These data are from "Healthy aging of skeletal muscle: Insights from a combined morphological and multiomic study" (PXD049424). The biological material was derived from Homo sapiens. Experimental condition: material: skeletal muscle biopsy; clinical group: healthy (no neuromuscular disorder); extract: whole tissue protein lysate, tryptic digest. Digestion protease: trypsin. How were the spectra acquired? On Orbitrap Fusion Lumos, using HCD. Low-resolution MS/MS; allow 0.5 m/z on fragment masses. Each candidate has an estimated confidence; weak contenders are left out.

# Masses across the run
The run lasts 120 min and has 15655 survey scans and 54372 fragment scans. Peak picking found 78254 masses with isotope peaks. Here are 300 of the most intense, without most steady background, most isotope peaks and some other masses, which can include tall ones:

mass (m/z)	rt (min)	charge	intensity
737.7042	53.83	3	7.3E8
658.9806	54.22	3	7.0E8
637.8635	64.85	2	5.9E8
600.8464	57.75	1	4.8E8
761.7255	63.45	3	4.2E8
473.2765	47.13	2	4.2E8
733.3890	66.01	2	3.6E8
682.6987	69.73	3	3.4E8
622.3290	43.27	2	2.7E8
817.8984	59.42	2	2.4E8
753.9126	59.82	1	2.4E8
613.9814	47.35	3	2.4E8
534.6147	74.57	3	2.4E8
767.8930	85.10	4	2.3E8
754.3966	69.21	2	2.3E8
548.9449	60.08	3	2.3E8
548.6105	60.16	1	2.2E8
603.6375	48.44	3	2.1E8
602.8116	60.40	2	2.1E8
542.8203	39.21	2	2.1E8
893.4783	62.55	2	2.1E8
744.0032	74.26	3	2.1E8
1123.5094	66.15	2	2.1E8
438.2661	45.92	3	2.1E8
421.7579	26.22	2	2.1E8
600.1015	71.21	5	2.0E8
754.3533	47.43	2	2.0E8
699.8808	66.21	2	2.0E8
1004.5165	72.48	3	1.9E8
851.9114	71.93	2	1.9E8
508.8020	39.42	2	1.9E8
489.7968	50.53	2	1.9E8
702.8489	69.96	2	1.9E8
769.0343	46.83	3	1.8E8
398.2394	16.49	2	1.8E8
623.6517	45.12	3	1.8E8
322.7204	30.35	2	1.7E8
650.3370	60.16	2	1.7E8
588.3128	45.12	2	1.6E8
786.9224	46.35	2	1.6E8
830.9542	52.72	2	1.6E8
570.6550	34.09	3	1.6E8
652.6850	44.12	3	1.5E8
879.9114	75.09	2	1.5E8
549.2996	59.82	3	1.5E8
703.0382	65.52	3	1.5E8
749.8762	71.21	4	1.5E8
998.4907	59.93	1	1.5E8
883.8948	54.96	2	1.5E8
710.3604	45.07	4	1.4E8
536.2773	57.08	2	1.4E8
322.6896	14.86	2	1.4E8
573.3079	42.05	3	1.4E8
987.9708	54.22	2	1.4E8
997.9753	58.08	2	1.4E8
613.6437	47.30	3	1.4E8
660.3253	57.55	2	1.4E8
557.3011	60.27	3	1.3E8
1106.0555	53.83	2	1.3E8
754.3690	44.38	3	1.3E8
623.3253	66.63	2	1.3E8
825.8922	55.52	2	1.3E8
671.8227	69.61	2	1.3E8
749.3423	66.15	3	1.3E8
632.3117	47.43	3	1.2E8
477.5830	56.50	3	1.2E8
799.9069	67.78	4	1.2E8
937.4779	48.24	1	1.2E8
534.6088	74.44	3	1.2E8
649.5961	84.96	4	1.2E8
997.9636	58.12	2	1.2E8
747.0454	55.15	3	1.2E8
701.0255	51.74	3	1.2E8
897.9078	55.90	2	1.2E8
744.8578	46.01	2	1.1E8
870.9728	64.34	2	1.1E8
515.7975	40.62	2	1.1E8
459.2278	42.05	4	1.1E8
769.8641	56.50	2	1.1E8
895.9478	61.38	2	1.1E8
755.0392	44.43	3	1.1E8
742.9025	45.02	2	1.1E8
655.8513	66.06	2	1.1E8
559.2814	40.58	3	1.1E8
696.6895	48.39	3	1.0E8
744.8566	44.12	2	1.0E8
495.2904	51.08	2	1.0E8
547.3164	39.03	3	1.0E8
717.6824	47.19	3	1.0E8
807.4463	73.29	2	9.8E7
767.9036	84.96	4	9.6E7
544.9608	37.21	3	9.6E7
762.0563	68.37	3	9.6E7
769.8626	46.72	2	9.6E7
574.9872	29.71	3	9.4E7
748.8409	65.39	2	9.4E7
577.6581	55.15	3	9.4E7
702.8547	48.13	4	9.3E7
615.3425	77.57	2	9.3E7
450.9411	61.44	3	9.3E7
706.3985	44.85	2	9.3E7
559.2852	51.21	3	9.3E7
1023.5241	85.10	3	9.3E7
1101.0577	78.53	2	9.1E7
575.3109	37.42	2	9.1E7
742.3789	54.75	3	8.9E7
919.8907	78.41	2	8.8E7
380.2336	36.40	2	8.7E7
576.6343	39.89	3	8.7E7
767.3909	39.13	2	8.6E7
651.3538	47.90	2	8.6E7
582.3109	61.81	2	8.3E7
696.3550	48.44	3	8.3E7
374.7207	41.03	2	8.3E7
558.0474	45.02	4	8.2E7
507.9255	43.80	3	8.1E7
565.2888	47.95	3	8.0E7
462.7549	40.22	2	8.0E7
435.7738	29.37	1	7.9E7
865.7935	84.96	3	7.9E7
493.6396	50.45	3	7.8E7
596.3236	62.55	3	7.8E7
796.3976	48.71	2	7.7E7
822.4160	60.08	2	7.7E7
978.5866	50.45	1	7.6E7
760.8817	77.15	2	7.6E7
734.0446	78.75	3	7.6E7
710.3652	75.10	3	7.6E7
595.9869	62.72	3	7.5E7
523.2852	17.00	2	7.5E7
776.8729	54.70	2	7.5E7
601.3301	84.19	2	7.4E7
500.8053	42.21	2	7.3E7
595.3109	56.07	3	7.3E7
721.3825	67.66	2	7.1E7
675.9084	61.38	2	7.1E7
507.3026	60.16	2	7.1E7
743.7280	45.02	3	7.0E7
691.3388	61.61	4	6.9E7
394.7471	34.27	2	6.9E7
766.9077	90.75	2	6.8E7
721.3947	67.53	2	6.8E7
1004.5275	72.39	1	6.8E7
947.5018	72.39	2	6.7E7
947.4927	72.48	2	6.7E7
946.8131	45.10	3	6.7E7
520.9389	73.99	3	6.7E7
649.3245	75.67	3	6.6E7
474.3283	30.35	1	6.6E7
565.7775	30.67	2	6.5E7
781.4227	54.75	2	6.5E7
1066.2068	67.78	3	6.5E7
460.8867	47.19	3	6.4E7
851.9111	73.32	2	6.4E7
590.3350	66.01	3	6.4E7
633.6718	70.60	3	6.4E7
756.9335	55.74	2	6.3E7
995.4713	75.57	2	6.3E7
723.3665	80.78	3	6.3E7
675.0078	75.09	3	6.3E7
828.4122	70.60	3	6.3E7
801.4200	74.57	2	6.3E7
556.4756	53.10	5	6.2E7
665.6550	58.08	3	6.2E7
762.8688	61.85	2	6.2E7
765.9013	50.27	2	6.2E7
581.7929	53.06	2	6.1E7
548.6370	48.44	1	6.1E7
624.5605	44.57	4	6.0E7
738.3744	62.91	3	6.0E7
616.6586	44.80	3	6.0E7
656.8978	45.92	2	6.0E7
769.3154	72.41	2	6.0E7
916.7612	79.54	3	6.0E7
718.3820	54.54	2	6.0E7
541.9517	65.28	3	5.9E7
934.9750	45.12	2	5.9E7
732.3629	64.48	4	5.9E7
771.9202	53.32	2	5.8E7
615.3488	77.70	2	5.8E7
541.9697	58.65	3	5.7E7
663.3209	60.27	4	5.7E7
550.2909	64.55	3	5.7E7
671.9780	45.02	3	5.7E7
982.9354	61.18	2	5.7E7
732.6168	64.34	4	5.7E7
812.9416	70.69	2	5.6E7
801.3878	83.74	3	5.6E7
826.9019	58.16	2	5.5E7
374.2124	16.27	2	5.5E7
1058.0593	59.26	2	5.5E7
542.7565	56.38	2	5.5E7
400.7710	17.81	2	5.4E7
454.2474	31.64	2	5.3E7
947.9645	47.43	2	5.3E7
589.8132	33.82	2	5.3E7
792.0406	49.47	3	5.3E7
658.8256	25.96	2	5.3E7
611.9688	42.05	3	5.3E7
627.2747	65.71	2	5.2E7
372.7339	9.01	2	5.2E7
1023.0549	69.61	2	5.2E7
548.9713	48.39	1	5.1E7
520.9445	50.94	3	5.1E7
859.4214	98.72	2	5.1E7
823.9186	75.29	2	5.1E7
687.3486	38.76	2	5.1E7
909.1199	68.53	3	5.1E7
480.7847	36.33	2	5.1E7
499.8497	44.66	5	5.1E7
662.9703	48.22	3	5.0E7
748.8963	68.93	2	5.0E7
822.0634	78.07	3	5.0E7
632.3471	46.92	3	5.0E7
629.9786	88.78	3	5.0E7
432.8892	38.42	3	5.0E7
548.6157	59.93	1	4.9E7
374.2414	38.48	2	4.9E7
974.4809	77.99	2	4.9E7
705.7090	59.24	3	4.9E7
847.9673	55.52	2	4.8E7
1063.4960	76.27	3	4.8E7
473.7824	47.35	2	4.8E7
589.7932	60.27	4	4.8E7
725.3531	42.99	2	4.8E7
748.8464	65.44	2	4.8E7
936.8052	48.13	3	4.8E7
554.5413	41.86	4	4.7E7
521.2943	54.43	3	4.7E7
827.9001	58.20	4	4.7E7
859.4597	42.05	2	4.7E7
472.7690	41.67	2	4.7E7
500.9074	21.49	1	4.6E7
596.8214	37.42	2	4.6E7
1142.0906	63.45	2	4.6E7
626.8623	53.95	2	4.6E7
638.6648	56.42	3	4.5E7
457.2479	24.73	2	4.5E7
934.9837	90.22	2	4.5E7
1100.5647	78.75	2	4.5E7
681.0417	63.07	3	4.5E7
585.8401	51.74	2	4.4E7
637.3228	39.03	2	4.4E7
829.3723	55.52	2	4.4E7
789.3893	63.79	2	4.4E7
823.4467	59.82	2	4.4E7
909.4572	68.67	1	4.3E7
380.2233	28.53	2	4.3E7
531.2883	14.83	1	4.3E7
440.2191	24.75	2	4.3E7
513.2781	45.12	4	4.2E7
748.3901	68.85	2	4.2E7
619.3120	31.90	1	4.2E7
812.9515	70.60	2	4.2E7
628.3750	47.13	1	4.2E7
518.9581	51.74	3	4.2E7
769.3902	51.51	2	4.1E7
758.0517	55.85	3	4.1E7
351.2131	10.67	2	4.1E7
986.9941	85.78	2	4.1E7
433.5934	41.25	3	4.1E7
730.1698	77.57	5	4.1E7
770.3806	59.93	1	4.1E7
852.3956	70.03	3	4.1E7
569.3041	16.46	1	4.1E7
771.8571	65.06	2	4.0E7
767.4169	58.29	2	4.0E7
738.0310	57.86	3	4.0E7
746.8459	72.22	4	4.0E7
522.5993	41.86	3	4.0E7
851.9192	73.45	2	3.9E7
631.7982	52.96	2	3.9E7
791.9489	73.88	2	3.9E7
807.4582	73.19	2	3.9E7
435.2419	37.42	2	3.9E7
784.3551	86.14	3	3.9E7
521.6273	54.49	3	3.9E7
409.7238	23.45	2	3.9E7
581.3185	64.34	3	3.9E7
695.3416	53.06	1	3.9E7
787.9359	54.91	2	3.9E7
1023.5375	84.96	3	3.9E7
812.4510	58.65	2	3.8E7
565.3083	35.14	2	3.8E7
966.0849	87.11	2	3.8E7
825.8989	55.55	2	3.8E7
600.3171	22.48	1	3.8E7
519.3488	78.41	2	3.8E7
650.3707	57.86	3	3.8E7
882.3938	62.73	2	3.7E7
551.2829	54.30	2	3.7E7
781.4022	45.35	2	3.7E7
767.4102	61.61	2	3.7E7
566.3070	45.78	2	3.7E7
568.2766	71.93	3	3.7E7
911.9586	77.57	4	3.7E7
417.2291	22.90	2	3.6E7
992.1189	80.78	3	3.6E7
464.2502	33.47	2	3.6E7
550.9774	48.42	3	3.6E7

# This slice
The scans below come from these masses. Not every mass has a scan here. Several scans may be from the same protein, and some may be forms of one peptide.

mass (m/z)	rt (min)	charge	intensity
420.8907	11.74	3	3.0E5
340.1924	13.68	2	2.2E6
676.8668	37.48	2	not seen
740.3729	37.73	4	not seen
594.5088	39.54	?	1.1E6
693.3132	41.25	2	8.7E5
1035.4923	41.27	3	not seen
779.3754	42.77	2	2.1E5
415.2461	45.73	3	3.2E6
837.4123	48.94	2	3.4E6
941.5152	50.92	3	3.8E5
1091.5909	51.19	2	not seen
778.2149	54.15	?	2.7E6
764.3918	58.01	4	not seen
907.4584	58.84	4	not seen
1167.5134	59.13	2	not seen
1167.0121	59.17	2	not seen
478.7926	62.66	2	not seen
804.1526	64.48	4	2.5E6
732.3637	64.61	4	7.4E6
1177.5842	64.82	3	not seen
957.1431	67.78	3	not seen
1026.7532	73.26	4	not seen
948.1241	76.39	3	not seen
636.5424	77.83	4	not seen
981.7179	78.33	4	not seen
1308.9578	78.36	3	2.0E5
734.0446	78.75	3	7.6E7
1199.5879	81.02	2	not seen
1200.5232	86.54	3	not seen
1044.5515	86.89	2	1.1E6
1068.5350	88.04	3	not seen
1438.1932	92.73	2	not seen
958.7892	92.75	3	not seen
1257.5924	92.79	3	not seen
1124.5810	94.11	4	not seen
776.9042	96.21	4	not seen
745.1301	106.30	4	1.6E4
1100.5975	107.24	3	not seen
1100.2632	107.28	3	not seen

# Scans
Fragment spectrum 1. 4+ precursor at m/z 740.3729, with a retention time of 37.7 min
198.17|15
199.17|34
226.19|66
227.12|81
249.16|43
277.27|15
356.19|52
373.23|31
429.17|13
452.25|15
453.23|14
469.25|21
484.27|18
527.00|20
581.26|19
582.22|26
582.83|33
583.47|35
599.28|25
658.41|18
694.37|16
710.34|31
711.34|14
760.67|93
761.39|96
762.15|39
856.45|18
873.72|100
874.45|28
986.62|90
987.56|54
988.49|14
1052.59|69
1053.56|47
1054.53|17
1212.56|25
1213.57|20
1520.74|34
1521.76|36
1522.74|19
Ranking:
#1 YIKPEEPEPEPQPEEIPVKEPEPEK via the M+1 peak [0.60]
#2 another sequence or form [0.40]
From: Isoform 12 of Titin (TTN, Q8WZ42-12), if the peptide is right
Marked peaks: 373.23 [y3] | 599.28 [y5] | 856.45 [y7] | 1052.59 [y9] | 527.00 [y9(2+)] | 583.47 [y10(2+)] | 1520.74 [y13] | 761.39 [y13(2+)] | 873.72 [y15(2+)] | 582.83 [y15(3+)] | 986.62 [y17(2+)] | 658.41 [y17(3+)] | 277.27 [b2] | 1212.56 [b10] | 356.19 [y3-NH3] | 581.26 [y5-H2O] | 582.22 [y5-NH3] | 249.16 [a2] | 429.17 [b7(2+) or y7(2+)] | 484.27 [b4-H2O or y4-H2O] | 710.34 [b12-H2O(2+) or y6-H2O] | 1053.56 [y9+i] | 1213.57 [b10+i] | 1521.76 [y13+i]

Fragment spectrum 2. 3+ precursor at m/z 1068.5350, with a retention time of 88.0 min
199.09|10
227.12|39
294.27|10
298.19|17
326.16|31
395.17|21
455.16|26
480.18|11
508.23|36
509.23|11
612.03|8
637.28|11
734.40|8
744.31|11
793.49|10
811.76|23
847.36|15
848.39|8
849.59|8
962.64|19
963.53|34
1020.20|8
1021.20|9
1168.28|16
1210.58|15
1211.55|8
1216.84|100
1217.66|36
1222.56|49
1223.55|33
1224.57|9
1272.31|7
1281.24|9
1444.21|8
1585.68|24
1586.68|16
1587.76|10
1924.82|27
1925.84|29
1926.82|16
Ranking:
#1 GIFPEVEPPEAIPEIPEHPPTEEFEVFK [0.90]
From: Isoform 12 of Titin (TTN, Q8WZ42-12)
Marked peaks: 294.27 [y2] | 1222.56 [y10] | 612.03 [y10(2+)] | 1585.68 [y13] | 793.49 [y13(2+)] | 1924.82 [y16] | 1168.28 [y20(2+)] | 1216.84 [y21(2+)] | 811.76 [y21(3+)] | 1281.24 [y22(2+)] | 1272.31 [y22-H2O(2+)] | 744.31 [b14-H2O(2+) or a7] | 849.59 [b16-H2O(2+) or y14(2+)] | 962.64 [y16(2+) or y25(3+)] | 1223.55 [y10+i] | 1586.68 [y13+i] | 1925.84 [y16+i]

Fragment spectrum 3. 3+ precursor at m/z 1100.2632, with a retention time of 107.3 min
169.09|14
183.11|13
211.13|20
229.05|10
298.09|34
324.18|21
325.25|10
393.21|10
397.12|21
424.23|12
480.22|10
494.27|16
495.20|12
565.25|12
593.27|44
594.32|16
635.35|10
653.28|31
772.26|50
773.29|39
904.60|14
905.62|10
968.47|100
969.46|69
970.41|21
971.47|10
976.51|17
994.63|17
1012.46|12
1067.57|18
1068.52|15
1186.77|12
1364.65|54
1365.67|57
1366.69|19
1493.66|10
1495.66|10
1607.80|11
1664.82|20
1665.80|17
Ranking:
#1 LGVPLLPLTPAIYTGAVEEPAEVPVPEQGWR [0.90]
From: Malonate--CoA ligase ACSF3, mitochondrial (ACSF3, Q4G176)
Marked peaks: 772.26 [y6] | 968.47 [y8] | 1067.57 [y9] | 1364.65 [y12] | 1493.66 [y13] | 480.22 [b5] | 904.60 [b9] | 593.27 [b6 or b12(2+)] | 969.46 [y8+i] | 1068.52 [y9+i] | 1365.67 [y12+i]

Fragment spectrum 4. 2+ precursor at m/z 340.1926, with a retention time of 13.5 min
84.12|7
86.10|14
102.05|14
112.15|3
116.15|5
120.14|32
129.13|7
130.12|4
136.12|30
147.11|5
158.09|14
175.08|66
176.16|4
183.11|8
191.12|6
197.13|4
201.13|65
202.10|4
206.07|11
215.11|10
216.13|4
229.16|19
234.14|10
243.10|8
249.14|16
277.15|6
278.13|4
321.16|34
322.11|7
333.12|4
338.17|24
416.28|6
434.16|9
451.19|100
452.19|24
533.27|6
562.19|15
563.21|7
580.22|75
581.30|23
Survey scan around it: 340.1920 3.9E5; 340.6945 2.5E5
Ranking: no peptide assigned

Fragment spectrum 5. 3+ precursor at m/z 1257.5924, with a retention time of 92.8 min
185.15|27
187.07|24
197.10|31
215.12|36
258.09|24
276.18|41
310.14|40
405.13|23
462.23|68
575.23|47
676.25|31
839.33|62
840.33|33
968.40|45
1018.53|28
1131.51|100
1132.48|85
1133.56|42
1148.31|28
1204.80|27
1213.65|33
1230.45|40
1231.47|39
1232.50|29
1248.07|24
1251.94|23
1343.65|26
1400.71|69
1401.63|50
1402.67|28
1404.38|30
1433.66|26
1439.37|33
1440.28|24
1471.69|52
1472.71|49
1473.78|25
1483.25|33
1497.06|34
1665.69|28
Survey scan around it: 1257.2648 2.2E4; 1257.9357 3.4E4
Ranking:
#1 LTLACGGVALNSFDDLSPDCLGHAGLVYEYTLGEEK [0.90]
From: T-complex protein 1 subunit zeta (CCT6A, P40227)
Marked peaks: 276.18 [y2] | 405.13 [y3] | 462.23 [y4] | 575.23 [y5] | 676.25 [y6] | 839.33 [y7] | 968.40 [y8] | 1131.51 [y9] | 1230.45 [y10] | 1343.65 [y11] | 1400.71 [y12] | 1471.69 [y13] | 1665.69 [y15] | 1204.80 [y22(2+)] | 215.12 [b2] | 258.09 [y2-H2O] | 197.10 [b2-H2O] | 310.14 [b3-H2O] | 187.07 [a2] | 1251.94 [parent-H2O(3+)] | 840.33 [y7+i] | 1132.48 [y9+i] | 1231.47 [y10+i] | 1401.63 [y12+i] | 1472.71 [y13+i]

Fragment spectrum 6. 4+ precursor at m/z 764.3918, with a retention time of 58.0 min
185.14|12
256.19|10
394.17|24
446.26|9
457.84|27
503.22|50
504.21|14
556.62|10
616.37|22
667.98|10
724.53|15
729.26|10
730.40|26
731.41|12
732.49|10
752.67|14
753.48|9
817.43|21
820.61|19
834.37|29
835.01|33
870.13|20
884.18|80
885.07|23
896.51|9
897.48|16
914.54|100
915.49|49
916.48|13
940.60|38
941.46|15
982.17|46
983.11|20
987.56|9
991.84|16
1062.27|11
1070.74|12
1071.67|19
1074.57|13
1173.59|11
Ranking:
#1 KAGHPFMWNQHLGYVLTC(+57.02)PSNLGTGLR [0.90]
From: Creatine kinase M-type (CKM, P06732)
Marked peaks: 446.26 [y4] | 503.22 [y5] | 616.37 [y6] | 730.40 [y7] | 817.43 [y8] | 914.54 [y9] | 457.84 [y9(2+)] | 1074.57 [y10] | 394.17 [b4] | 667.98 [b11(2+)] | 724.53 [b12(2+)] | 752.67 [b13(2+)] | 834.37 [b14(2+)] | 556.62 [b14(3+)] | 884.18 [b15(2+)] | 940.60 [b16(2+)] | 896.51 [y9-H2O] | 897.48 [y9-NH3] | 982.17 [b17-H2O(2+)] | 504.21 [y5+i] | 731.41 [y7+i] | 915.49 [y9+i]

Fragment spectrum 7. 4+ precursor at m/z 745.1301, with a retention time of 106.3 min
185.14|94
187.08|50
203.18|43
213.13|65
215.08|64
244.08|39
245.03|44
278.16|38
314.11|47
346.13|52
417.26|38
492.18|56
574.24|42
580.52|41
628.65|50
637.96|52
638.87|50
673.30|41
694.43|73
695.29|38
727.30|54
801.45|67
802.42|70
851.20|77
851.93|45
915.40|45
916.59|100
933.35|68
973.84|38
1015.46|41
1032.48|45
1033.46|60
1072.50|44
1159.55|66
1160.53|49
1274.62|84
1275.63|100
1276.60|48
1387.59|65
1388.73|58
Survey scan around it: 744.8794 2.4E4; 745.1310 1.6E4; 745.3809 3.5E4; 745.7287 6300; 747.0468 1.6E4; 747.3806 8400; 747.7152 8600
Ranking:
#1 VLETVFDEVIMVDVLDSGDSAHLTLMK via the M+1 peak [0.99]
From: Glycogenin-1 (GYG1, P46976)
Marked peaks: 278.16 [y2] | 492.18 [y4] | 1015.46 [y9] | 1072.50 [y10] | 1159.55 [y11] | 1274.62 [y12] | 637.96 [y12(2+)] | 1387.59 [y13] | 694.43 [y13(2+)] | 801.45 [y15(2+)] | 851.20 [y16(2+)] | 916.59 [y17(2+)] | 213.13 [b2] | 933.35 [b8] | 1032.48 [b9] | 851.93 [b15(2+)] | 185.14 [a2] | 314.11 [a3] | 1160.53 [y11+i] | 1388.73 [y13+i]

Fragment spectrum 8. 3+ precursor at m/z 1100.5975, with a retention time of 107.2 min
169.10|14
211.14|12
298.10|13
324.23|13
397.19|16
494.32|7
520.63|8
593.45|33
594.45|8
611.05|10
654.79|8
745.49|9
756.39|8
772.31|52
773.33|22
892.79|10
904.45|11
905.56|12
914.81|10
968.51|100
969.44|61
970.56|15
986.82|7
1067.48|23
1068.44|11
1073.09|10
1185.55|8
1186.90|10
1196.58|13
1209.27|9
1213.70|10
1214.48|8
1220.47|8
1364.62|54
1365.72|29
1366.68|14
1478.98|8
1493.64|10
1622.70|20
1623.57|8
Ranking:
#1 LGVPLLPLTPAIYTGAVEEPAEVPVPEQGWR via the M+1 peak [0.90]
From: Malonate--CoA ligase ACSF3, mitochondrial (ACSF3, Q4G176)
Marked peaks: 772.31 [y6] | 968.51 [y8] | 1067.48 [y9] | 1196.58 [y10] | 1364.62 [y12] | 1493.64 [y13] | 1622.70 [y14] | 904.45 [b9] | 1185.55 [b12] | 593.45 [b6 or b12(2+)] | 773.33 [y6+i] | 969.44 [y8+i] | 1068.44 [y9+i] | 1365.72 [y12+i] | 1623.57 [y14+i]

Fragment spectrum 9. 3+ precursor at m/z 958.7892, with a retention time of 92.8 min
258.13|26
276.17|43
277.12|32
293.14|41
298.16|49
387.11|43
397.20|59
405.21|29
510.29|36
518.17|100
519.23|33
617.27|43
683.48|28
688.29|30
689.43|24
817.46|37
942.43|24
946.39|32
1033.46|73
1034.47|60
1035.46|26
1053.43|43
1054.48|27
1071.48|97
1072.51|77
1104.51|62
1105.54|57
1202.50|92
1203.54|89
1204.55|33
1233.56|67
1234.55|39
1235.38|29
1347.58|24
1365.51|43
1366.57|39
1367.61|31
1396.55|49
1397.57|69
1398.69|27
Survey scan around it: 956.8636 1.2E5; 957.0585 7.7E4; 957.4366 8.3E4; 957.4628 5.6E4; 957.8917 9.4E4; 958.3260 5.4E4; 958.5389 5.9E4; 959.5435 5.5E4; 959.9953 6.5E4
Ranking:
#1 SPIVISEDTEMYIYEASEEAVLEEK [0.99]
From: Isoform 12 of Titin (TTN, Q8WZ42-12)
Marked peaks: 276.17 [y2] | 405.21 [y3] | 518.17 [y4] | 617.27 [y5] | 688.29 [y6] | 817.46 [y7] | 946.39 [y8] | 1033.46 [y9] | 1104.51 [y10] | 1233.56 [y11] | 1396.55 [y12] | 298.16 [b3] | 397.20 [b4] | 510.29 [b5] | 942.43 [b9] | 1071.48 [b10] | 1202.50 [b11] | 1365.51 [b12] | 683.48 [b12(2+)] | 258.13 [y2-H2O] | 1053.43 [b10-H2O] | 1347.58 [b12-H2O] | 519.23 [y4+i] | 1034.47 [y9+i] | 1054.48 [b10-H2O+i] | 1072.51 [b10+i] | 1234.55 [y11+i] | 1366.57 [b12+i]

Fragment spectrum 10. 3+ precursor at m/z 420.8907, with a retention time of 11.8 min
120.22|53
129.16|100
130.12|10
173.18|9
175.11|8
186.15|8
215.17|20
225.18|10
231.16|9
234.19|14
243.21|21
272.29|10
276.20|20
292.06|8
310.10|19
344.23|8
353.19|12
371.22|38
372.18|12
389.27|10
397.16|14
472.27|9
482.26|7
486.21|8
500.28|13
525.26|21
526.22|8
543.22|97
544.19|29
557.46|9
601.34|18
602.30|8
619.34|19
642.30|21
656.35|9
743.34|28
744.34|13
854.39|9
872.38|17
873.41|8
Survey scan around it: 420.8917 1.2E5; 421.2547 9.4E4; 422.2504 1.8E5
Ranking:
#1 FKIETVGDHSK [0.99]
From: Myomesin-2 (MYOM2, P54296)
Marked peaks: 234.19 [y2] | 371.22 [y3] | 486.21 [y4] | 543.22 [y5] | 272.29 [y5(2+)] | 642.30 [y6] | 743.34 [y7] | 872.38 [y8] | 557.46 [y10(2+)] | 276.20 [b2] | 389.27 [b3] | 619.34 [b5] | 310.10 [b5(2+)] | 129.16 [y1-H2O] | 353.19 [y3-H2O] | 525.26 [y5-H2O] | 854.39 [y8-H2O] | 500.28 [b4-H2O] | 601.34 [b5-H2O] | 186.15 [y3(2+) or b3-H2O(2+)] | 120.22 [imm. F] | 372.18 [y3+i] | 526.22 [y5-H2O+i] | 544.19 [y5+i] | 602.30 [b5-H2O+i] | 744.34 [y7+i] | 873.41 [y8+i]

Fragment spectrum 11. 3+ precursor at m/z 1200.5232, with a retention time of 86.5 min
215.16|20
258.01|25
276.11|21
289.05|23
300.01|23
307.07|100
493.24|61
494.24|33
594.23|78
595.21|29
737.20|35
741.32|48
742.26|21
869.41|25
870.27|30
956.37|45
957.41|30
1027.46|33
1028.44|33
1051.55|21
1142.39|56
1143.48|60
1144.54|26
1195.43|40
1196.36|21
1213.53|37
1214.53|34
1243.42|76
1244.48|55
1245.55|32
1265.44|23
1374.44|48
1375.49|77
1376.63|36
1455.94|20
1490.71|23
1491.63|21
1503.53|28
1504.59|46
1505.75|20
Ranking:
#1 EISAGVDEQGNIYLGFDC(+57.02)QEMTDASQFTWC(+57.02)K [0.90]
From: Myomesin-2 (MYOM2, P54296)
Marked peaks: 307.07 [y2] | 493.24 [y3] | 594.23 [y4] | 741.32 [y5] | 869.41 [y6] | 956.37 [y7] | 1027.46 [y8] | 1142.39 [y9] | 1243.42 [y10] | 1374.44 [y11] | 1503.53 [y12] | 1213.53 [b12] | 289.05 [y2-H2O] | 215.16 [a2] | 595.21 [y4+i] | 742.26 [y5+i] | 957.41 [y7+i] | 1214.53 [b12+i] | 1244.48 [y10+i]

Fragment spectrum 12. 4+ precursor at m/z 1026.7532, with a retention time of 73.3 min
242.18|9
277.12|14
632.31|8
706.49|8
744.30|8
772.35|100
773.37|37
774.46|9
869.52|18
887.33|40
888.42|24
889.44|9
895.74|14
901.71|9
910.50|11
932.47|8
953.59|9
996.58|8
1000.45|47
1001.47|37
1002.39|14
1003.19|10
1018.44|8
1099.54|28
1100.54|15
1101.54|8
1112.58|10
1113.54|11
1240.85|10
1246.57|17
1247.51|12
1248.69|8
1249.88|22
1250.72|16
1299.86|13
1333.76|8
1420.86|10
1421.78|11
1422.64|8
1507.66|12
Ranking:
#1 LYLKNPDKEDLGTYSVSVSDTDGVSSSFVLDPEELER [0.90]
From: Myomesin-2 (MYOM2, P54296)
Marked peaks: 772.35 [y6] | 887.33 [y7] | 1000.45 [y8] | 1099.54 [y9] | 1246.57 [y10] | 1507.66 [y13] | 277.12 [b2] | 632.31 [b5] | 1101.54 [b9] | 744.30 [b13(2+)] | 869.52 [b15(2+)] | 1113.54 [b20(2+)] | 1249.88 [b23(2+)] | 895.74 [b25(3+)] | 1420.86 [b27-H2O(2+)] | 953.59 [b27(3+) or b17-H2O(2+)] | 1333.76 [y11 or b25-H2O(2+)] | 773.37 [y6+i] | 888.42 [y7+i] | 1001.47 [y8+i] | 1100.54 [y9+i] | 1247.51 [y10+i]

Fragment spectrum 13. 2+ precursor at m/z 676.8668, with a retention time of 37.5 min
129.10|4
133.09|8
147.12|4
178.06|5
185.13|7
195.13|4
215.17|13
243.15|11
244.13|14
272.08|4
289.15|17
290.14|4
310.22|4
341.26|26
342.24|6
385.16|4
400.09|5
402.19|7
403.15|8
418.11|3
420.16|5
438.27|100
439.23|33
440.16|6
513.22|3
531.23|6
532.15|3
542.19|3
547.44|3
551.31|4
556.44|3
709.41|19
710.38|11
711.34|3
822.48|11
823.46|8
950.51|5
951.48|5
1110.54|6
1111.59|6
Ranking:
#1 LEC(+57.02)QISAIPPPK [0.99]
From: Myotilin (MYOT, Q9UBF9)
Marked peaks: 147.12 [y1] | 244.13 [y2] | 341.26 [y3] | 438.27 [y4] | 551.31 [y5] | 709.41 [y7] | 822.48 [y8] | 950.51 [y9] | 1110.54 [y10] | 243.15 [b2] | 403.15 [b3] | 531.23 [b4] | 129.10 [y1-H2O] | 420.16 [y4-H2O] | 385.16 [b3-H2O] | 513.22 [b4-H2O] | 215.17 [a2] | 439.23 [y4+i] | 710.38 [y7+i]

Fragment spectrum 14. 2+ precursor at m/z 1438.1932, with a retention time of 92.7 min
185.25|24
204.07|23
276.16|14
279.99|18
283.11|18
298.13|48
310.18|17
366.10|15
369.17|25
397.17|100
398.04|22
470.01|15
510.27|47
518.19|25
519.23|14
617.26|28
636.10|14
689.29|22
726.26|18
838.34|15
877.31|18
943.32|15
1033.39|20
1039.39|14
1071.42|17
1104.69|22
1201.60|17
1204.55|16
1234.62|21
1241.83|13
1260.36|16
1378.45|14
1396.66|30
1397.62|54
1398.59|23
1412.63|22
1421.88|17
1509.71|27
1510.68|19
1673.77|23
Ranking:
#1 SPIVISEDTEMYIYEASEEAVLEEK via the M+1 peak [0.90]
From: Isoform 12 of Titin (TTN, Q8WZ42-12)
Marked peaks: 276.16 [y2] | 518.19 [y4] | 617.26 [y5] | 1033.39 [y9] | 1396.66 [y12] | 1509.71 [y13] | 298.13 [b3] | 397.17 [b4] | 510.27 [b5] | 726.26 [b7] | 1071.42 [b10] | 279.99 [b3-H2O] | 369.17 [a4] | 398.04 [b4+i] | 1510.68 [y13+i]

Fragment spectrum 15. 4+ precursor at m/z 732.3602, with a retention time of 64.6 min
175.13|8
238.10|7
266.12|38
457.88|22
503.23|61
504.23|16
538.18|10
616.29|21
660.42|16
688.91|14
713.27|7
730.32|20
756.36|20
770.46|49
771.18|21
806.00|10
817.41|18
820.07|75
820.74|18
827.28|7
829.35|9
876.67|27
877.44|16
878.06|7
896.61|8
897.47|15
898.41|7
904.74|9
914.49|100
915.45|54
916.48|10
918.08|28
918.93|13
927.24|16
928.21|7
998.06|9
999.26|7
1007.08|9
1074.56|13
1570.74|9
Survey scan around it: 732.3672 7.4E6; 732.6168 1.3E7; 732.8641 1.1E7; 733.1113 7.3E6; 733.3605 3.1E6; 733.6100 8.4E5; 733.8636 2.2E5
Compared with scan 6, this peptide measures about 128.13 Da lighter. Shared peaks include that scan's y5, y6, y7, y8, y9, y9(2+) and y10. Moved by the same mass, divided by the ion's charge: that scan's b4 to 266.12 (b3 here), b12(2+) to 660.42 (b11(2+) here), b13(2+) to 688.91 (b12(2+) here), b14(2+) to 770.46 (b13(2+) here), b15(2+) to 820.07 (b14(2+) here).
Ranking:
#1 AGHPFMWNQHLGYVLTC(+57.02)PSNLGTGLR [0.99]
From: Creatine kinase M-type (CKM, P06732)
Marked peaks: 175.13 [y1] | 503.23 [y5] | 616.29 [y6] | 730.32 [y7] | 817.41 [y8] | 914.49 [y9] | 457.88 [y9(2+)] | 1074.56 [y10] | 266.12 [b3] | 827.28 [b7] | 660.42 [b11(2+)] | 688.91 [b12(2+)] | 770.46 [b13(2+)] | 820.07 [b14(2+)] | 876.67 [b15(2+)] | 927.24 [b16(2+)] | 1007.08 [b17(2+)] | 771.18 [b20(3+)] | 713.27 [y7-NH3] | 897.47 [y9-NH3] | 998.06 [b17-H2O(2+)] | 238.10 [a3] | 918.08 [b16-H2O(2+) or b25(3+)] | 504.23 [y5+i] | 898.41 [y9-NH3+i] | 915.45 [y9+i]

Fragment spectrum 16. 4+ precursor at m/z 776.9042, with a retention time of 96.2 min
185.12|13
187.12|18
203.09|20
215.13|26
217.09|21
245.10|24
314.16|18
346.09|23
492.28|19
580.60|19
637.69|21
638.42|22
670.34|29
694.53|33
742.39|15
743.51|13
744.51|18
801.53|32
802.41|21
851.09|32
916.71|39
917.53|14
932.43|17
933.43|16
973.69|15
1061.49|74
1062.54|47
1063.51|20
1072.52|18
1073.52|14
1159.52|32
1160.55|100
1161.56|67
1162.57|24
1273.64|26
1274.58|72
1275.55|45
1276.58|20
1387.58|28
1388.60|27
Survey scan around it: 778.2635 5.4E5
Ranking:
#1 KVLETVFDEVIMVDVLDSGDSAHLTLMK [0.99]
From: Glycogenin-1 (GYG1, P46976)
Marked peaks: 492.28 [y4] | 742.39 [y6] | 1072.52 [y10] | 1159.52 [y11] | 1274.58 [y12] | 1387.58 [y13] | 694.53 [y13(2+)] | 801.53 [y15(2+)] | 851.09 [y16(2+)] | 916.71 [y17(2+)] | 670.34 [b6] | 932.43 [b8] | 1061.49 [b9] | 1160.55 [b10] | 1273.64 [b11] | 973.69 [b17(2+)] | 580.60 [b10(2+) or y11(2+)] | 637.69 [y12(2+) or b11(2+)] | 1062.54 [b9+i] | 1073.52 [y10+i] | 1161.56 [b10+i] | 1275.55 [y12+i] | 1388.60 [y13+i]

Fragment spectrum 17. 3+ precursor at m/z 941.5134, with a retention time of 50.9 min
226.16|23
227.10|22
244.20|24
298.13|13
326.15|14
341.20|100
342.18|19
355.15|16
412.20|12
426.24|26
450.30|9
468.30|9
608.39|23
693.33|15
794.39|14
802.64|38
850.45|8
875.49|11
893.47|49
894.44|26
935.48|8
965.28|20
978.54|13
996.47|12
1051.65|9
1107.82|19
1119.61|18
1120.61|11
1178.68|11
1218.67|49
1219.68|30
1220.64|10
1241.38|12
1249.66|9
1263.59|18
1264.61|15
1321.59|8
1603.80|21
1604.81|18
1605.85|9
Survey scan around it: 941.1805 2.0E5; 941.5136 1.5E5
Ranking:
#1 KPEAPAVTVPEVPQ(+0.98)EAAEKEIPVAPPK [0.45]
#2 KPEAPAVTVPEVPQEAAEKEIPVAPPK via the M+1 peak [0.45]
Either deamidation, or the instrument picked a heavier isotope.
From: Isoform 12 of Titin (TTN, Q8WZ42-12)
Marked peaks for the leading candidate: 244.20 [y2] | 341.20 [y3] | 412.20 [y4] | 608.39 [y6] | 850.45 [y8] | 978.54 [y9] | 1178.68 [y11] | 1249.66 [y12] | 802.64 [y15(2+)] | 226.16 [b2] | 355.15 [b3] | 426.24 [b4] | 298.13 [b6(2+)] | 693.33 [b7] | 794.39 [b8] | 893.47 [b9] | 1119.61 [b11] | 1218.67 [b12] | 1051.65 [b20(2+)] | 875.49 [b9-H2O] | 1107.82 [y10 or b21(2+)] | 935.48 [parent-H2O(3+)] | 894.44 [b9+i] | 1120.61 [b11+i] | 1219.68 [b12+i]

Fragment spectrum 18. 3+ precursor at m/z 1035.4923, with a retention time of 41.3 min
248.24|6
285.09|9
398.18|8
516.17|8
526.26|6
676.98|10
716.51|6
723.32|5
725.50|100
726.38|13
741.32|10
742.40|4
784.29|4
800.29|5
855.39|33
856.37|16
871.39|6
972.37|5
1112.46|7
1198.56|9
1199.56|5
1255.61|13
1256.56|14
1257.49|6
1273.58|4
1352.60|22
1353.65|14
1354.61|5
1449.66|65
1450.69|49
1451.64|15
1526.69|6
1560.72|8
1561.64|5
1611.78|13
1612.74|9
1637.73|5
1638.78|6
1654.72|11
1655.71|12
Ranking:
#1 HFIQSQN(+0.98)PC(+57.02)GSRLQPPGPETSSFSSQTK via the M+1 peak [0.50]
#2 HFIQSQNPC(+57.02)GSRLQ(+0.98)PPGPETSSFSSQTK via the M+1 peak [0.30]
#3 HFIQSQ(+0.98)NPC(+57.02)GSRLQPPGPETSSFSSQTK via the M+1 peak [0.10]
#4 another sequence or form [0.10]
From: Myotilin (MYOT, Q9UBF9)
Marked peaks for the leading candidate: 248.24 [y2] | 784.29 [y7] | 871.39 [y8] | 972.37 [y9] | 1198.56 [y11] | 1255.61 [y12] | 1352.60 [y13] | 676.98 [y13(2+)] | 1449.66 [y14] | 725.50 [y14(2+)] | 285.09 [b2] | 398.18 [b3] | 526.26 [b4] | 741.32 [b6] | 1526.69 [b13] | 1654.72 [b14] | 716.51 [y14-H2O(2+)] | 1560.72 [y15-NH3] | 723.32 [b6-H2O] | 1637.73 [b14-NH3] | 742.40 [b6+i] | 1199.56 [y11+i] | 1450.69 [y14+i] | 1561.64 [y15-NH3+i] | 1655.71 [b14+i]

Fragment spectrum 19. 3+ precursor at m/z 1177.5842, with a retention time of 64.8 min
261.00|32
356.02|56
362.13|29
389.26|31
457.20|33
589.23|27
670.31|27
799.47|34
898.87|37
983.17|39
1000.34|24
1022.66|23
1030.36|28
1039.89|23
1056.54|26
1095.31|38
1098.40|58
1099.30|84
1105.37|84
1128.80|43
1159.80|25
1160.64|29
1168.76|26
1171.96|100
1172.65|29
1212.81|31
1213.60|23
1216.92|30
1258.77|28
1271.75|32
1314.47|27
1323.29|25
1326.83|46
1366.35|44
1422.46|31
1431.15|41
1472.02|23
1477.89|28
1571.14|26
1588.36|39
Ranking:
#1 FAHTNVESLVN(+0.98)EYDDNGEGIILFRPSHLTNK [0.40]
#2 FAHTNVESLVNEYDDN(+0.98)GEGIILFRPSHLTNK [0.30]
#3 another sequence or form [0.30]
The fragments leave the site open.
From: Protein disulfide-isomerase A3 (PDIA3, P30101), if the peptide is right
Marked peaks for the leading candidate: 261.00 [y2] | 362.13 [y3] | 1099.30 [y9] | 1212.81 [y10] | 898.87 [y16(2+)] | 1095.31 [y19(2+)] | 1323.29 [y23(2+)] | 1366.35 [y24(2+)] | 1431.15 [y25(2+)] | 1588.36 [y28(2+)] | 356.02 [b3] | 457.20 [b4] | 670.31 [b6] | 799.47 [b7] | 1098.40 [b10] | 1477.89 [y13-H2O] | 1128.80 [y30(3+) or b30(3+)] | 1159.80 [y20(2+) or b21(2+)] | 1216.92 [y21(2+) or b22(2+)] | 1472.02 [y26-H2O(2+) or y26-NH3(2+)]

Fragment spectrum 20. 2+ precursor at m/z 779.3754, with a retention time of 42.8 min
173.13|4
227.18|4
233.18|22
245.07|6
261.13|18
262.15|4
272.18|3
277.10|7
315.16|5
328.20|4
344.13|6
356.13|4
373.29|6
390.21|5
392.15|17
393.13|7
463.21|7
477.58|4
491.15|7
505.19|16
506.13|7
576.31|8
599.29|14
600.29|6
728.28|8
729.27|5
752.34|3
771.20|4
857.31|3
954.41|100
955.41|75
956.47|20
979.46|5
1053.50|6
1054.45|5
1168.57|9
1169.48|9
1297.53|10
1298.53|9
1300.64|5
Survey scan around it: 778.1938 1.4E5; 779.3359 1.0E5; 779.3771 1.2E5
Ranking:
#1 IFEDVPEEPETPR [0.99]
From: Isoform 12 of Titin (TTN, Q8WZ42-12)
Marked peaks: 272.18 [y2] | 373.29 [y3] | 599.29 [y5] | 728.28 [y6] | 857.31 [y7] | 954.41 [y8] | 1053.50 [y9] | 1168.57 [y10] | 1297.53 [y11] | 261.13 [b2] | 390.21 [b3] | 505.19 [b4] | 356.13 [y3-NH3] | 233.18 [a2] | 576.31 [a5] | 506.13 [b4+i] | 600.29 [y5+i] | 955.41 [y8+i] | 1298.53 [y11+i]

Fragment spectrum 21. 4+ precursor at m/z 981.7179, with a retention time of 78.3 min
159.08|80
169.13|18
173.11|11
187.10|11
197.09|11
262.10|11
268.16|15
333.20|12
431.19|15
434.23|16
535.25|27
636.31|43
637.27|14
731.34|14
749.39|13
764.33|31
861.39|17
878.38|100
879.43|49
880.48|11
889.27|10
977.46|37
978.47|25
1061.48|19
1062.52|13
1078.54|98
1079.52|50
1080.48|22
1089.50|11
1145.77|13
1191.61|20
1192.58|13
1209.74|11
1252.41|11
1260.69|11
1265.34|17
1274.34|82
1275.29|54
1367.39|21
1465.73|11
Ranking:
#1 APVYSGSSPVSGYFVDFREEDAGEWITVNQTTTASR [0.99]
From: Myomesin-2 (MYOM2, P54296)
Marked peaks: 262.10 [y2] | 333.20 [y3] | 434.23 [y4] | 535.25 [y5] | 636.31 [y6] | 764.33 [y7] | 878.38 [y8] | 977.46 [y9] | 1078.54 [y10] | 1191.61 [y11] | 169.13 [b2] | 268.16 [b3] | 431.19 [b4] | 749.39 [b8] | 1089.50 [b12] | 1145.77 [b21(2+)] | 1209.74 [b23(2+)] | 1274.34 [b24(2+)] | 1367.39 [b25(2+)] | 861.39 [y8-NH3] | 731.34 [b8-H2O] | 1061.48 [y10-NH3 or a12] | 159.08 [imm. W] | 637.27 [y6+i] | 879.43 [y8+i] | 978.47 [y9+i] | 1079.52 [y10+i] | 1192.58 [y11+i]

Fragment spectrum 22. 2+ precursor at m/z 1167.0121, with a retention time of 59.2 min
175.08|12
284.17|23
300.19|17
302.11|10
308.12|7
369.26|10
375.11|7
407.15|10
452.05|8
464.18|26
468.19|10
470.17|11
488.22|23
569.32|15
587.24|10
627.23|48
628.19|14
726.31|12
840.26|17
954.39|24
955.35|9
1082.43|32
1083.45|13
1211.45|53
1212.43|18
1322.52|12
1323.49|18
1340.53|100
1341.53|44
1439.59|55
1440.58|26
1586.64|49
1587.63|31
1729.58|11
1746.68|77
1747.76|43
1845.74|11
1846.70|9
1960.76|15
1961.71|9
Ranking:
#1 TSLADVC(+57.02)FVEEQNNVYC(+57.02)ER [0.99]
From: LIM domain-binding protein 3 (LDB3, O75112)
Marked peaks: 175.08 [y1] | 464.18 [y3] | 627.23 [y4] | 726.31 [y5] | 840.26 [y6] | 954.39 [y7] | 1082.43 [y8] | 1211.45 [y9] | 1340.53 [y10] | 1439.59 [y11] | 1586.64 [y12] | 1746.68 [y13] | 1845.74 [y14] | 1960.76 [y15] | 302.11 [b3] | 488.22 [b5] | 587.24 [b6] | 1322.52 [y10-H2O] | 1323.49 [y10-NH3] | 1729.58 [y13-NH3] | 284.17 [b3-H2O] | 470.17 [b5-H2O] | 569.32 [b6-H2O] | 628.19 [y4+i] | 955.35 [y7+i] | 1083.45 [y8+i] | 1212.43 [y9+i] | 1341.53 [y10+i] | 1440.58 [y11+i] | 1587.63 [y12+i] | 1747.76 [y13+i] | 1846.70 [y14+i] | 1961.71 [y15+i]

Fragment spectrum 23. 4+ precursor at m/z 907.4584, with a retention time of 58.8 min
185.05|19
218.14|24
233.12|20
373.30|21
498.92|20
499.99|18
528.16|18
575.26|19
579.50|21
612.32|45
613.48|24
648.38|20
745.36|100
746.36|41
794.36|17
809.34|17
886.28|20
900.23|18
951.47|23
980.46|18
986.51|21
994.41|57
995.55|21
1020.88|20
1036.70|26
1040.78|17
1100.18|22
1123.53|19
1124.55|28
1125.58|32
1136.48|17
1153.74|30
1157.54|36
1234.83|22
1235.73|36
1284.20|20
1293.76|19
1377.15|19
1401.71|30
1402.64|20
Ranking:
#1 RGWVLGPNNYYSFASQQQKPEDTTIPSTELAK via the M+1 peak [0.85]
#2 another sequence or form [0.15]
From: 26S proteasome non-ATPase regulatory subunit 8 (PSMD8, P48556)
Marked peaks: 218.14 [y2] | 648.38 [y6] | 745.36 [y7] | 373.30 [y7(2+)] | 1401.71 [y13] | 1036.70 [y19(2+)] | 1153.74 [y21(2+)] | 986.51 [y26(3+)] | 612.32 [b5] | 994.41 [b9] | 1157.54 [b10] | 579.50 [b10(2+)] | 746.36 [y7+i] | 995.55 [b9+i] | 1402.64 [y13+i]

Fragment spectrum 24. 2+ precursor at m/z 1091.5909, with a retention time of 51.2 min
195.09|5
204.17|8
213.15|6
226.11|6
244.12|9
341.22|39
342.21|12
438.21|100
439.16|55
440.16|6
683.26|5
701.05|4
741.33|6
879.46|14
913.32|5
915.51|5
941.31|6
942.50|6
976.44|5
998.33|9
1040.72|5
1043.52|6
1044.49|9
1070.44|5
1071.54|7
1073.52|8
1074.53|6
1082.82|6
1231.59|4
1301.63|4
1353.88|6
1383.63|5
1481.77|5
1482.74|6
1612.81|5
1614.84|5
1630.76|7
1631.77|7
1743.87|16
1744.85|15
Ranking:
#1 VLEGDSVKLEC(+57.02)Q(+0.98)ISAIPPPK via the M+1 peak [0.80]
#2 VLEGDSVKLEC(+57.02)QISAIPPPK via the M+2 peak [0.10]
Either deamidation, or the instrument picked a heavier isotope.
From: Myotilin (MYOT, Q9UBF9)
Marked peaks for the leading candidate: 244.12 [y2] | 341.22 [y3] | 438.21 [y4] | 1481.77 [y13] | 741.33 [y13(2+)] | 213.15 [b2] | 342.21 [b3] | 1070.44 [b10] | 1630.76 [b15] | 1743.87 [b16] | 226.11 [y2-H2O] | 195.09 [b2-H2O] | 1612.81 [b15-H2O] | 1631.77 [b15+i] | 1744.85 [b16+i]

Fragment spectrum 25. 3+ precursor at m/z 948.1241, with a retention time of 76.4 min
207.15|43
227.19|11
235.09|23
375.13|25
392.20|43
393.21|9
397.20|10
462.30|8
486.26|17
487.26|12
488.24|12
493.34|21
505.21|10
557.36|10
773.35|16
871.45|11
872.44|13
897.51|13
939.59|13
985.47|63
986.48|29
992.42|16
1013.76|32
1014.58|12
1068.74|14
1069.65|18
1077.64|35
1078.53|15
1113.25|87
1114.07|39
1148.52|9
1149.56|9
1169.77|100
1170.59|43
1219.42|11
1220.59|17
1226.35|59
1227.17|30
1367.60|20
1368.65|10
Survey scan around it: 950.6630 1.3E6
Ranking:
#1 SFR(+0.98)ILAQMTGTEFMQDPDEEALRR [0.40]
#2 another sequence or form [0.60]
From: LIM domain-binding protein 3 (LDB3, O75112), if the peptide is right
Marked peaks: 773.35 [y6] | 985.47 [y8] | 493.34 [y8(2+)] | 897.51 [y15(2+)] | 1013.76 [y17(2+)] | 1077.64 [y18(2+)] | 1113.25 [y19(2+)] | 1169.77 [y20(2+)] | 1226.35 [y21(2+)] | 235.09 [b2] | 392.20 [b3] | 505.21 [b4] | 871.45 [y7-NH3] | 375.13 [b3-NH3] | 207.15 [a2] | 393.21 [b3+i] | 986.48 [y8+i]

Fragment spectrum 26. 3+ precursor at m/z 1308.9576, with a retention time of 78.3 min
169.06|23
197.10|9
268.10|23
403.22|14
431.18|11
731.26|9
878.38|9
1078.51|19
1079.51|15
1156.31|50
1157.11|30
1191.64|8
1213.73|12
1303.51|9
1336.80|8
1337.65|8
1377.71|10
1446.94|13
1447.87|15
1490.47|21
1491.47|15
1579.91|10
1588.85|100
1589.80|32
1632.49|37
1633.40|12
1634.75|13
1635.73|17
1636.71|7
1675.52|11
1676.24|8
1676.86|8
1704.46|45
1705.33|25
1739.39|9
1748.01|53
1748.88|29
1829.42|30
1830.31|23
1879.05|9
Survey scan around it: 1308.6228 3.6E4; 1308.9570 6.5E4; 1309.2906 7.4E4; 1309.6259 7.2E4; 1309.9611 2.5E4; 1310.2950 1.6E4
Ranking: no confident match

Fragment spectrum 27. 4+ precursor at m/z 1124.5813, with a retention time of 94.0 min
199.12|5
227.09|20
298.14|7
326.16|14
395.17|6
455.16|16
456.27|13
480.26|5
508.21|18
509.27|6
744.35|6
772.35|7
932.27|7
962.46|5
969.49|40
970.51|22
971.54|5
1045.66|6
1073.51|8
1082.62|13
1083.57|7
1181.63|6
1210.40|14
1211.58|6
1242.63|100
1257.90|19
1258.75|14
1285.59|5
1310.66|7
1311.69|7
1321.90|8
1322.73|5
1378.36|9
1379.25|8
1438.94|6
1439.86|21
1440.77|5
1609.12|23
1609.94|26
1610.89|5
Ranking:
#1 GIFPEVEPPEAIPEIPEHPPTEEFEVFKEVIPEGETPIVK [0.90]
From: Isoform 12 of Titin (TTN, Q8WZ42-12)
Marked peaks: 456.27 [y4] | 969.49 [y9] | 1082.62 [y10] | 1181.63 [y11] | 1310.66 [y12] | 1045.66 [y18(2+)] | 1257.90 [y22(2+)] | 1609.12 [y28(2+)] | 772.35 [b7] | 744.35 [a7] | 970.51 [y9+i] | 1083.57 [y10+i] | 1311.69 [y12+i]

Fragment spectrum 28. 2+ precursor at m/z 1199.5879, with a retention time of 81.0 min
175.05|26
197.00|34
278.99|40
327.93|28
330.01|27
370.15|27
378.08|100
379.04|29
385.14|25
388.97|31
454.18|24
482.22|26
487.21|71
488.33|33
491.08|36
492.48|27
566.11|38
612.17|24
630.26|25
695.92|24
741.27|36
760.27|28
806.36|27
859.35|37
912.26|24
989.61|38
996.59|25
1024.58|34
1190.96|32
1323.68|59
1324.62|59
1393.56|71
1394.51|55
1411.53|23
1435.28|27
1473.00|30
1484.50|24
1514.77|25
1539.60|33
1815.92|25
Ranking:
#1 DYVIVTWKPPNTTTESPVMGY [0.90]
From: Myomesin-2 (MYOM2, P54296)
Marked peaks: 370.15 [y3] | 566.11 [y5] | 1393.56 [y13] | 278.99 [b2] | 378.08 [b3] | 491.08 [b4] | 859.35 [b7-H2O] | 1815.92 [b16-NH3] | 1190.96 [parent-H2O(2+)] | 379.04 [b3+i] | 1394.51 [y13+i]

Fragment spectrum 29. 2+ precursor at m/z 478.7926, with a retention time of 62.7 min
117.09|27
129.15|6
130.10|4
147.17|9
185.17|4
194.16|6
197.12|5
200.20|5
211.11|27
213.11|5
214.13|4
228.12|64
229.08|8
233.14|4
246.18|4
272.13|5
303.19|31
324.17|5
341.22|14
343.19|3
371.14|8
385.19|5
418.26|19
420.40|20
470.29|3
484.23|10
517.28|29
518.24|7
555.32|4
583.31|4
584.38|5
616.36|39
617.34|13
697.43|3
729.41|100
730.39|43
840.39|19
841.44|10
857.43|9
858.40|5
Ranking:
#1 VQLVVDGVK [0.99]
From: Creatine kinase M-type (CKM, P06732)
Marked peaks: 147.17 [y1] | 246.18 [y2] | 303.19 [y3] | 418.26 [y4] | 517.28 [y5] | 616.36 [y6] | 729.41 [y7] | 857.43 [y8] | 228.12 [b2] | 341.22 [b3] | 129.15 [y1-H2O] | 840.39 [y8-NH3] | 420.40 [y8-H2O(2+)] | 211.11 [b2-NH3] | 324.17 [b3-NH3] | 200.20 [a2] | 518.24 [y5+i] | 617.34 [y6+i] | 730.39 [y7+i] | 841.44 [y8-NH3+i] | 858.40 [y8+i]

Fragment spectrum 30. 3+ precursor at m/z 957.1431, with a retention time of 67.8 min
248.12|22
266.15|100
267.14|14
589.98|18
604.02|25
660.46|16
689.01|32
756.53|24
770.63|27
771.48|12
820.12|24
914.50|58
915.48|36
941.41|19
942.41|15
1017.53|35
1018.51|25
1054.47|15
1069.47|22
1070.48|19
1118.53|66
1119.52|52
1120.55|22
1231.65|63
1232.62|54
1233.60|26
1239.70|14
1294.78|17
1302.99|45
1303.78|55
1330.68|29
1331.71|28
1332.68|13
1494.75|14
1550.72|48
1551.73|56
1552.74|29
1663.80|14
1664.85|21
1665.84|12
Against scan 15, the neutral mass is about 57.00 Da lighter. Shared peaks include that scan's b3, b11(2+), b12(2+), b13(2+), b14(2+) and y9. Shifted by that mass: scan 15's y10 to 1017.53.
Ranking:
#1 AGHPFMWNQHLGYVLTCPSNLGTGLR [0.90]
From: Creatine kinase M-type (CKM, P06732)
Marked peaks: 914.50 [y9] | 1017.53 [y10] | 1118.53 [y11] | 1231.65 [y12] | 1330.68 [y13] | 1550.72 [y15] | 1663.80 [y16] | 1302.99 [y23(2+)] | 266.15 [b3] | 941.41 [b8] | 1069.47 [b9] | 604.02 [b10(2+)] | 660.46 [b11(2+)] | 689.01 [b12(2+)] | 770.63 [b13(2+)] | 820.12 [b14(2+)] | 248.12 [b3-H2O] | 915.48 [y9+i] | 1018.51 [y10+i] | 1119.52 [y11+i] | 1232.62 [y12+i] | 1331.71 [y13+i] | 1551.73 [y15+i]

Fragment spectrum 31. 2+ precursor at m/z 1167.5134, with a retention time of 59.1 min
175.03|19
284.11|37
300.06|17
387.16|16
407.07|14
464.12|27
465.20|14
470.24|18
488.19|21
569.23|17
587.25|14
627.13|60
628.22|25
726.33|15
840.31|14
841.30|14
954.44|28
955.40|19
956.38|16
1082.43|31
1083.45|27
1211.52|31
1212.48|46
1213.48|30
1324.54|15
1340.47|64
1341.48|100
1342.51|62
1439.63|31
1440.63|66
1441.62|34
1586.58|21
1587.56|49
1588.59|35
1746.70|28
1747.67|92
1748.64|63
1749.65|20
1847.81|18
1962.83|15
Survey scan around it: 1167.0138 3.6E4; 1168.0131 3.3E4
Ranking:
#1 TSLADVC(+57.02)FVEEQNNVYC(+57.02)ER via the M+1 peak [0.45]
#2 TSLADVC(+57.02)FVEEQNN(+0.98)VYC(+57.02)ER [0.15]
#3 TSLADVC(+57.02)FVEEQN(+0.98)NVYC(+57.02)ER [0.15]
#4 TSLADVC(+57.02)FVEEQ(+0.98)NNVYC(+57.02)ER [0.10]
From: LIM domain-binding protein 3 (LDB3, O75112)
Marked peaks for the leading candidate: 175.03 [y1] | 464.12 [y3] | 627.13 [y4] | 726.33 [y5] | 840.31 [y6] | 954.44 [y7] | 1082.43 [y8] | 1211.52 [y9] | 1340.47 [y10] | 1439.63 [y11] | 1586.58 [y12] | 1746.70 [y13] | 488.19 [b5] | 587.25 [b6] | 284.11 [b3-H2O] | 470.24 [b5-H2O] | 569.23 [b6-H2O] | 628.22 [y4+i] | 955.40 [y7+i]

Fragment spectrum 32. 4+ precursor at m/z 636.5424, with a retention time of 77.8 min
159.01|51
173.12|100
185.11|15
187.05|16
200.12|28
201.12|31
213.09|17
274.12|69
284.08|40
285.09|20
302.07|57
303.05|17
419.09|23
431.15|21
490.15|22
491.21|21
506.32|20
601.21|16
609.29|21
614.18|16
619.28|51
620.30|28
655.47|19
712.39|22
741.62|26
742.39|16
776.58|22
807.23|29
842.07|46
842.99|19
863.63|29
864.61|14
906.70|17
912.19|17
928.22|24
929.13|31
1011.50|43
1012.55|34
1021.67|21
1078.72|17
Ranking:
#1 DWEGDEEMELAHVEHYAELLK [0.99]
From: Isoform 2 of Alanyl-tRNA editing protein Aarsd1 (AARSD1, Q9BTE6-2) (or a close relative)
Marked peaks: 187.05 [y3(2+)] | 655.47 [y11(2+)] | 712.39 [y12(2+)] | 776.58 [y13(2+)] | 842.07 [y14(2+)] | 906.70 [y15(2+)] | 302.07 [b2] | 431.15 [b3] | 1021.67 [b17(2+)] | 284.08 [b2-H2O] | 274.12 [a2] | 159.01 [imm. W]

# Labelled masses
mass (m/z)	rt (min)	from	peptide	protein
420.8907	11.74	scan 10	FKIETVGDHSK	MYOM2
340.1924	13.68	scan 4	unassigned	-
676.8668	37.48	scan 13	LEC(+57.02)QISAIPPPK	MYOT
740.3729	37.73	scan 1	YIKPEEPEPEPQPEEIPVKEPEPEK via the M+1 peak (uncertain)	TTN, if the peptide is right
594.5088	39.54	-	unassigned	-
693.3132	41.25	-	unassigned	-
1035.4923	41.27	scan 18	HFIQSQN(+0.98)PC(+57.02)GSRLQPPGPETSSFSSQTK via the M+1 peak (uncertain)	MYOT
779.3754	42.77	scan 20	IFEDVPEEPETPR	TTN
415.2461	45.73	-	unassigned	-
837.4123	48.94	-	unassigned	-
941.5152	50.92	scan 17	KPEAPAVTVPEVPQ(+0.98)EAAEKEIPVAPPK (uncertain)	TTN
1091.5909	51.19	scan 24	VLEGDSVKLEC(+57.02)Q(+0.98)ISAIPPPK via the M+1 peak (uncertain)	MYOT
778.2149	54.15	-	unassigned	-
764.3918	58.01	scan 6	KAGHPFMWNQHLGYVLTC(+57.02)PSNLGTGLR	CKM
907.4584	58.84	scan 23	RGWVLGPNNYYSFASQQQKPEDTTIPSTELAK via the M+1 peak	PSMD8
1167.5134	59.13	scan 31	TSLADVC(+57.02)FVEEQNNVYC(+57.02)ER via the M+1 peak (modification uncertain)	LDB3
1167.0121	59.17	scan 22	TSLADVC(+57.02)FVEEQNNVYC(+57.02)ER	LDB3
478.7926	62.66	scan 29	VQLVVDGVK	CKM
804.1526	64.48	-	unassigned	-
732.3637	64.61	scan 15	AGHPFMWNQHLGYVLTC(+57.02)PSNLGTGLR	CKM
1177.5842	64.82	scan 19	FAHTNVESLVN(+0.98)EYDDNGEGIILFRPSHLTNK (only a guess)	PDIA3, if the peptide is right
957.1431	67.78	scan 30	AGHPFMWNQHLGYVLTCPSNLGTGLR	CKM
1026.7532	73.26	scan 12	LYLKNPDKEDLGTYSVSVSDTDGVSSSFVLDPEELER	MYOM2
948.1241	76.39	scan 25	SFR(+0.98)ILAQMTGTEFMQDPDEEALRR (only a guess)	LDB3, if the peptide is right
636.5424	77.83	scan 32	DWEGDEEMELAHVEHYAELLK	AARSD1 (or a close relative)
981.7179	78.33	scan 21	APVYSGSSPVSGYFVDFREEDAGEWITVNQTTTASR	MYOM2
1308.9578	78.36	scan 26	unassigned	-
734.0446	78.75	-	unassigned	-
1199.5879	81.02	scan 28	DYVIVTWKPPNTTTESPVMGY	MYOM2
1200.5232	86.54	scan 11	EISAGVDEQGNIYLGFDC(+57.02)QEMTDASQFTWC(+57.02)K	MYOM2
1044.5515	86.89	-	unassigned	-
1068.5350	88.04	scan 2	GIFPEVEPPEAIPEIPEHPPTEEFEVFK	TTN
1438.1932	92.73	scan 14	SPIVISEDTEMYIYEASEEAVLEEK via the M+1 peak	TTN
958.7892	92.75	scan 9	SPIVISEDTEMYIYEASEEAVLEEK	TTN
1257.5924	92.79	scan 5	LTLACGGVALNSFDDLSPDCLGHAGLVYEYTLGEEK	CCT6A
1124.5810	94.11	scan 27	GIFPEVEPPEAIPEIPEHPPTEEFEVFKEVIPEGETPIVK	TTN
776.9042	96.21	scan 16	KVLETVFDEVIMVDVLDSGDSAHLTLMK	GYG1
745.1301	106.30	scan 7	VLETVFDEVIMVDVLDSGDSAHLTLMK via the M+1 peak	GYG1
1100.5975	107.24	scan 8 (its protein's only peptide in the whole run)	LGVPLLPLTPAIYTGAVEEPAEVPVPEQGWR via the M+1 peak	ACSF3 (rests on one peptide)
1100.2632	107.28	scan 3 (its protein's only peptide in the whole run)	LGVPLLPLTPAIYTGAVEEPAEVPVPEQGWR	ACSF3 (rests on one peptide)

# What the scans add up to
- Scans 2, 9, 14, 17, 20 and 27: 5 peptides of Isoform 12 of Titin (TTN, Q8WZ42-12). These scans cover residues 11837-11861, 11911-11950, 12000-12012 and 12563-12589 of its 35991 residues. Scan 1 may belong here too.
- Scans 6, 15, 29 and 30: 3 peptides of Creatine kinase M-type (CKM, P06732). These scans cover residues 266-292 and 350-358 of its 381 residues.
- Scans 7 and 16: 2 peptides of Glycogenin-1 (GYG1, P46976). These scans cover residues 49-76 of its 350 residues.
- Scans 10, 11, 12, 21 and 28: 5 peptides of Myomesin-2 (MYOM2, P54296). These scans cover residues 397-417, 835-870, 915-945 and 956-1003 of its 1465 residues.
- Scans 13, 18 and 24: 3 peptides of Myotilin (MYOT, Q9UBF9). These scans cover residues 9-36 and 360-379 of its 498 residues.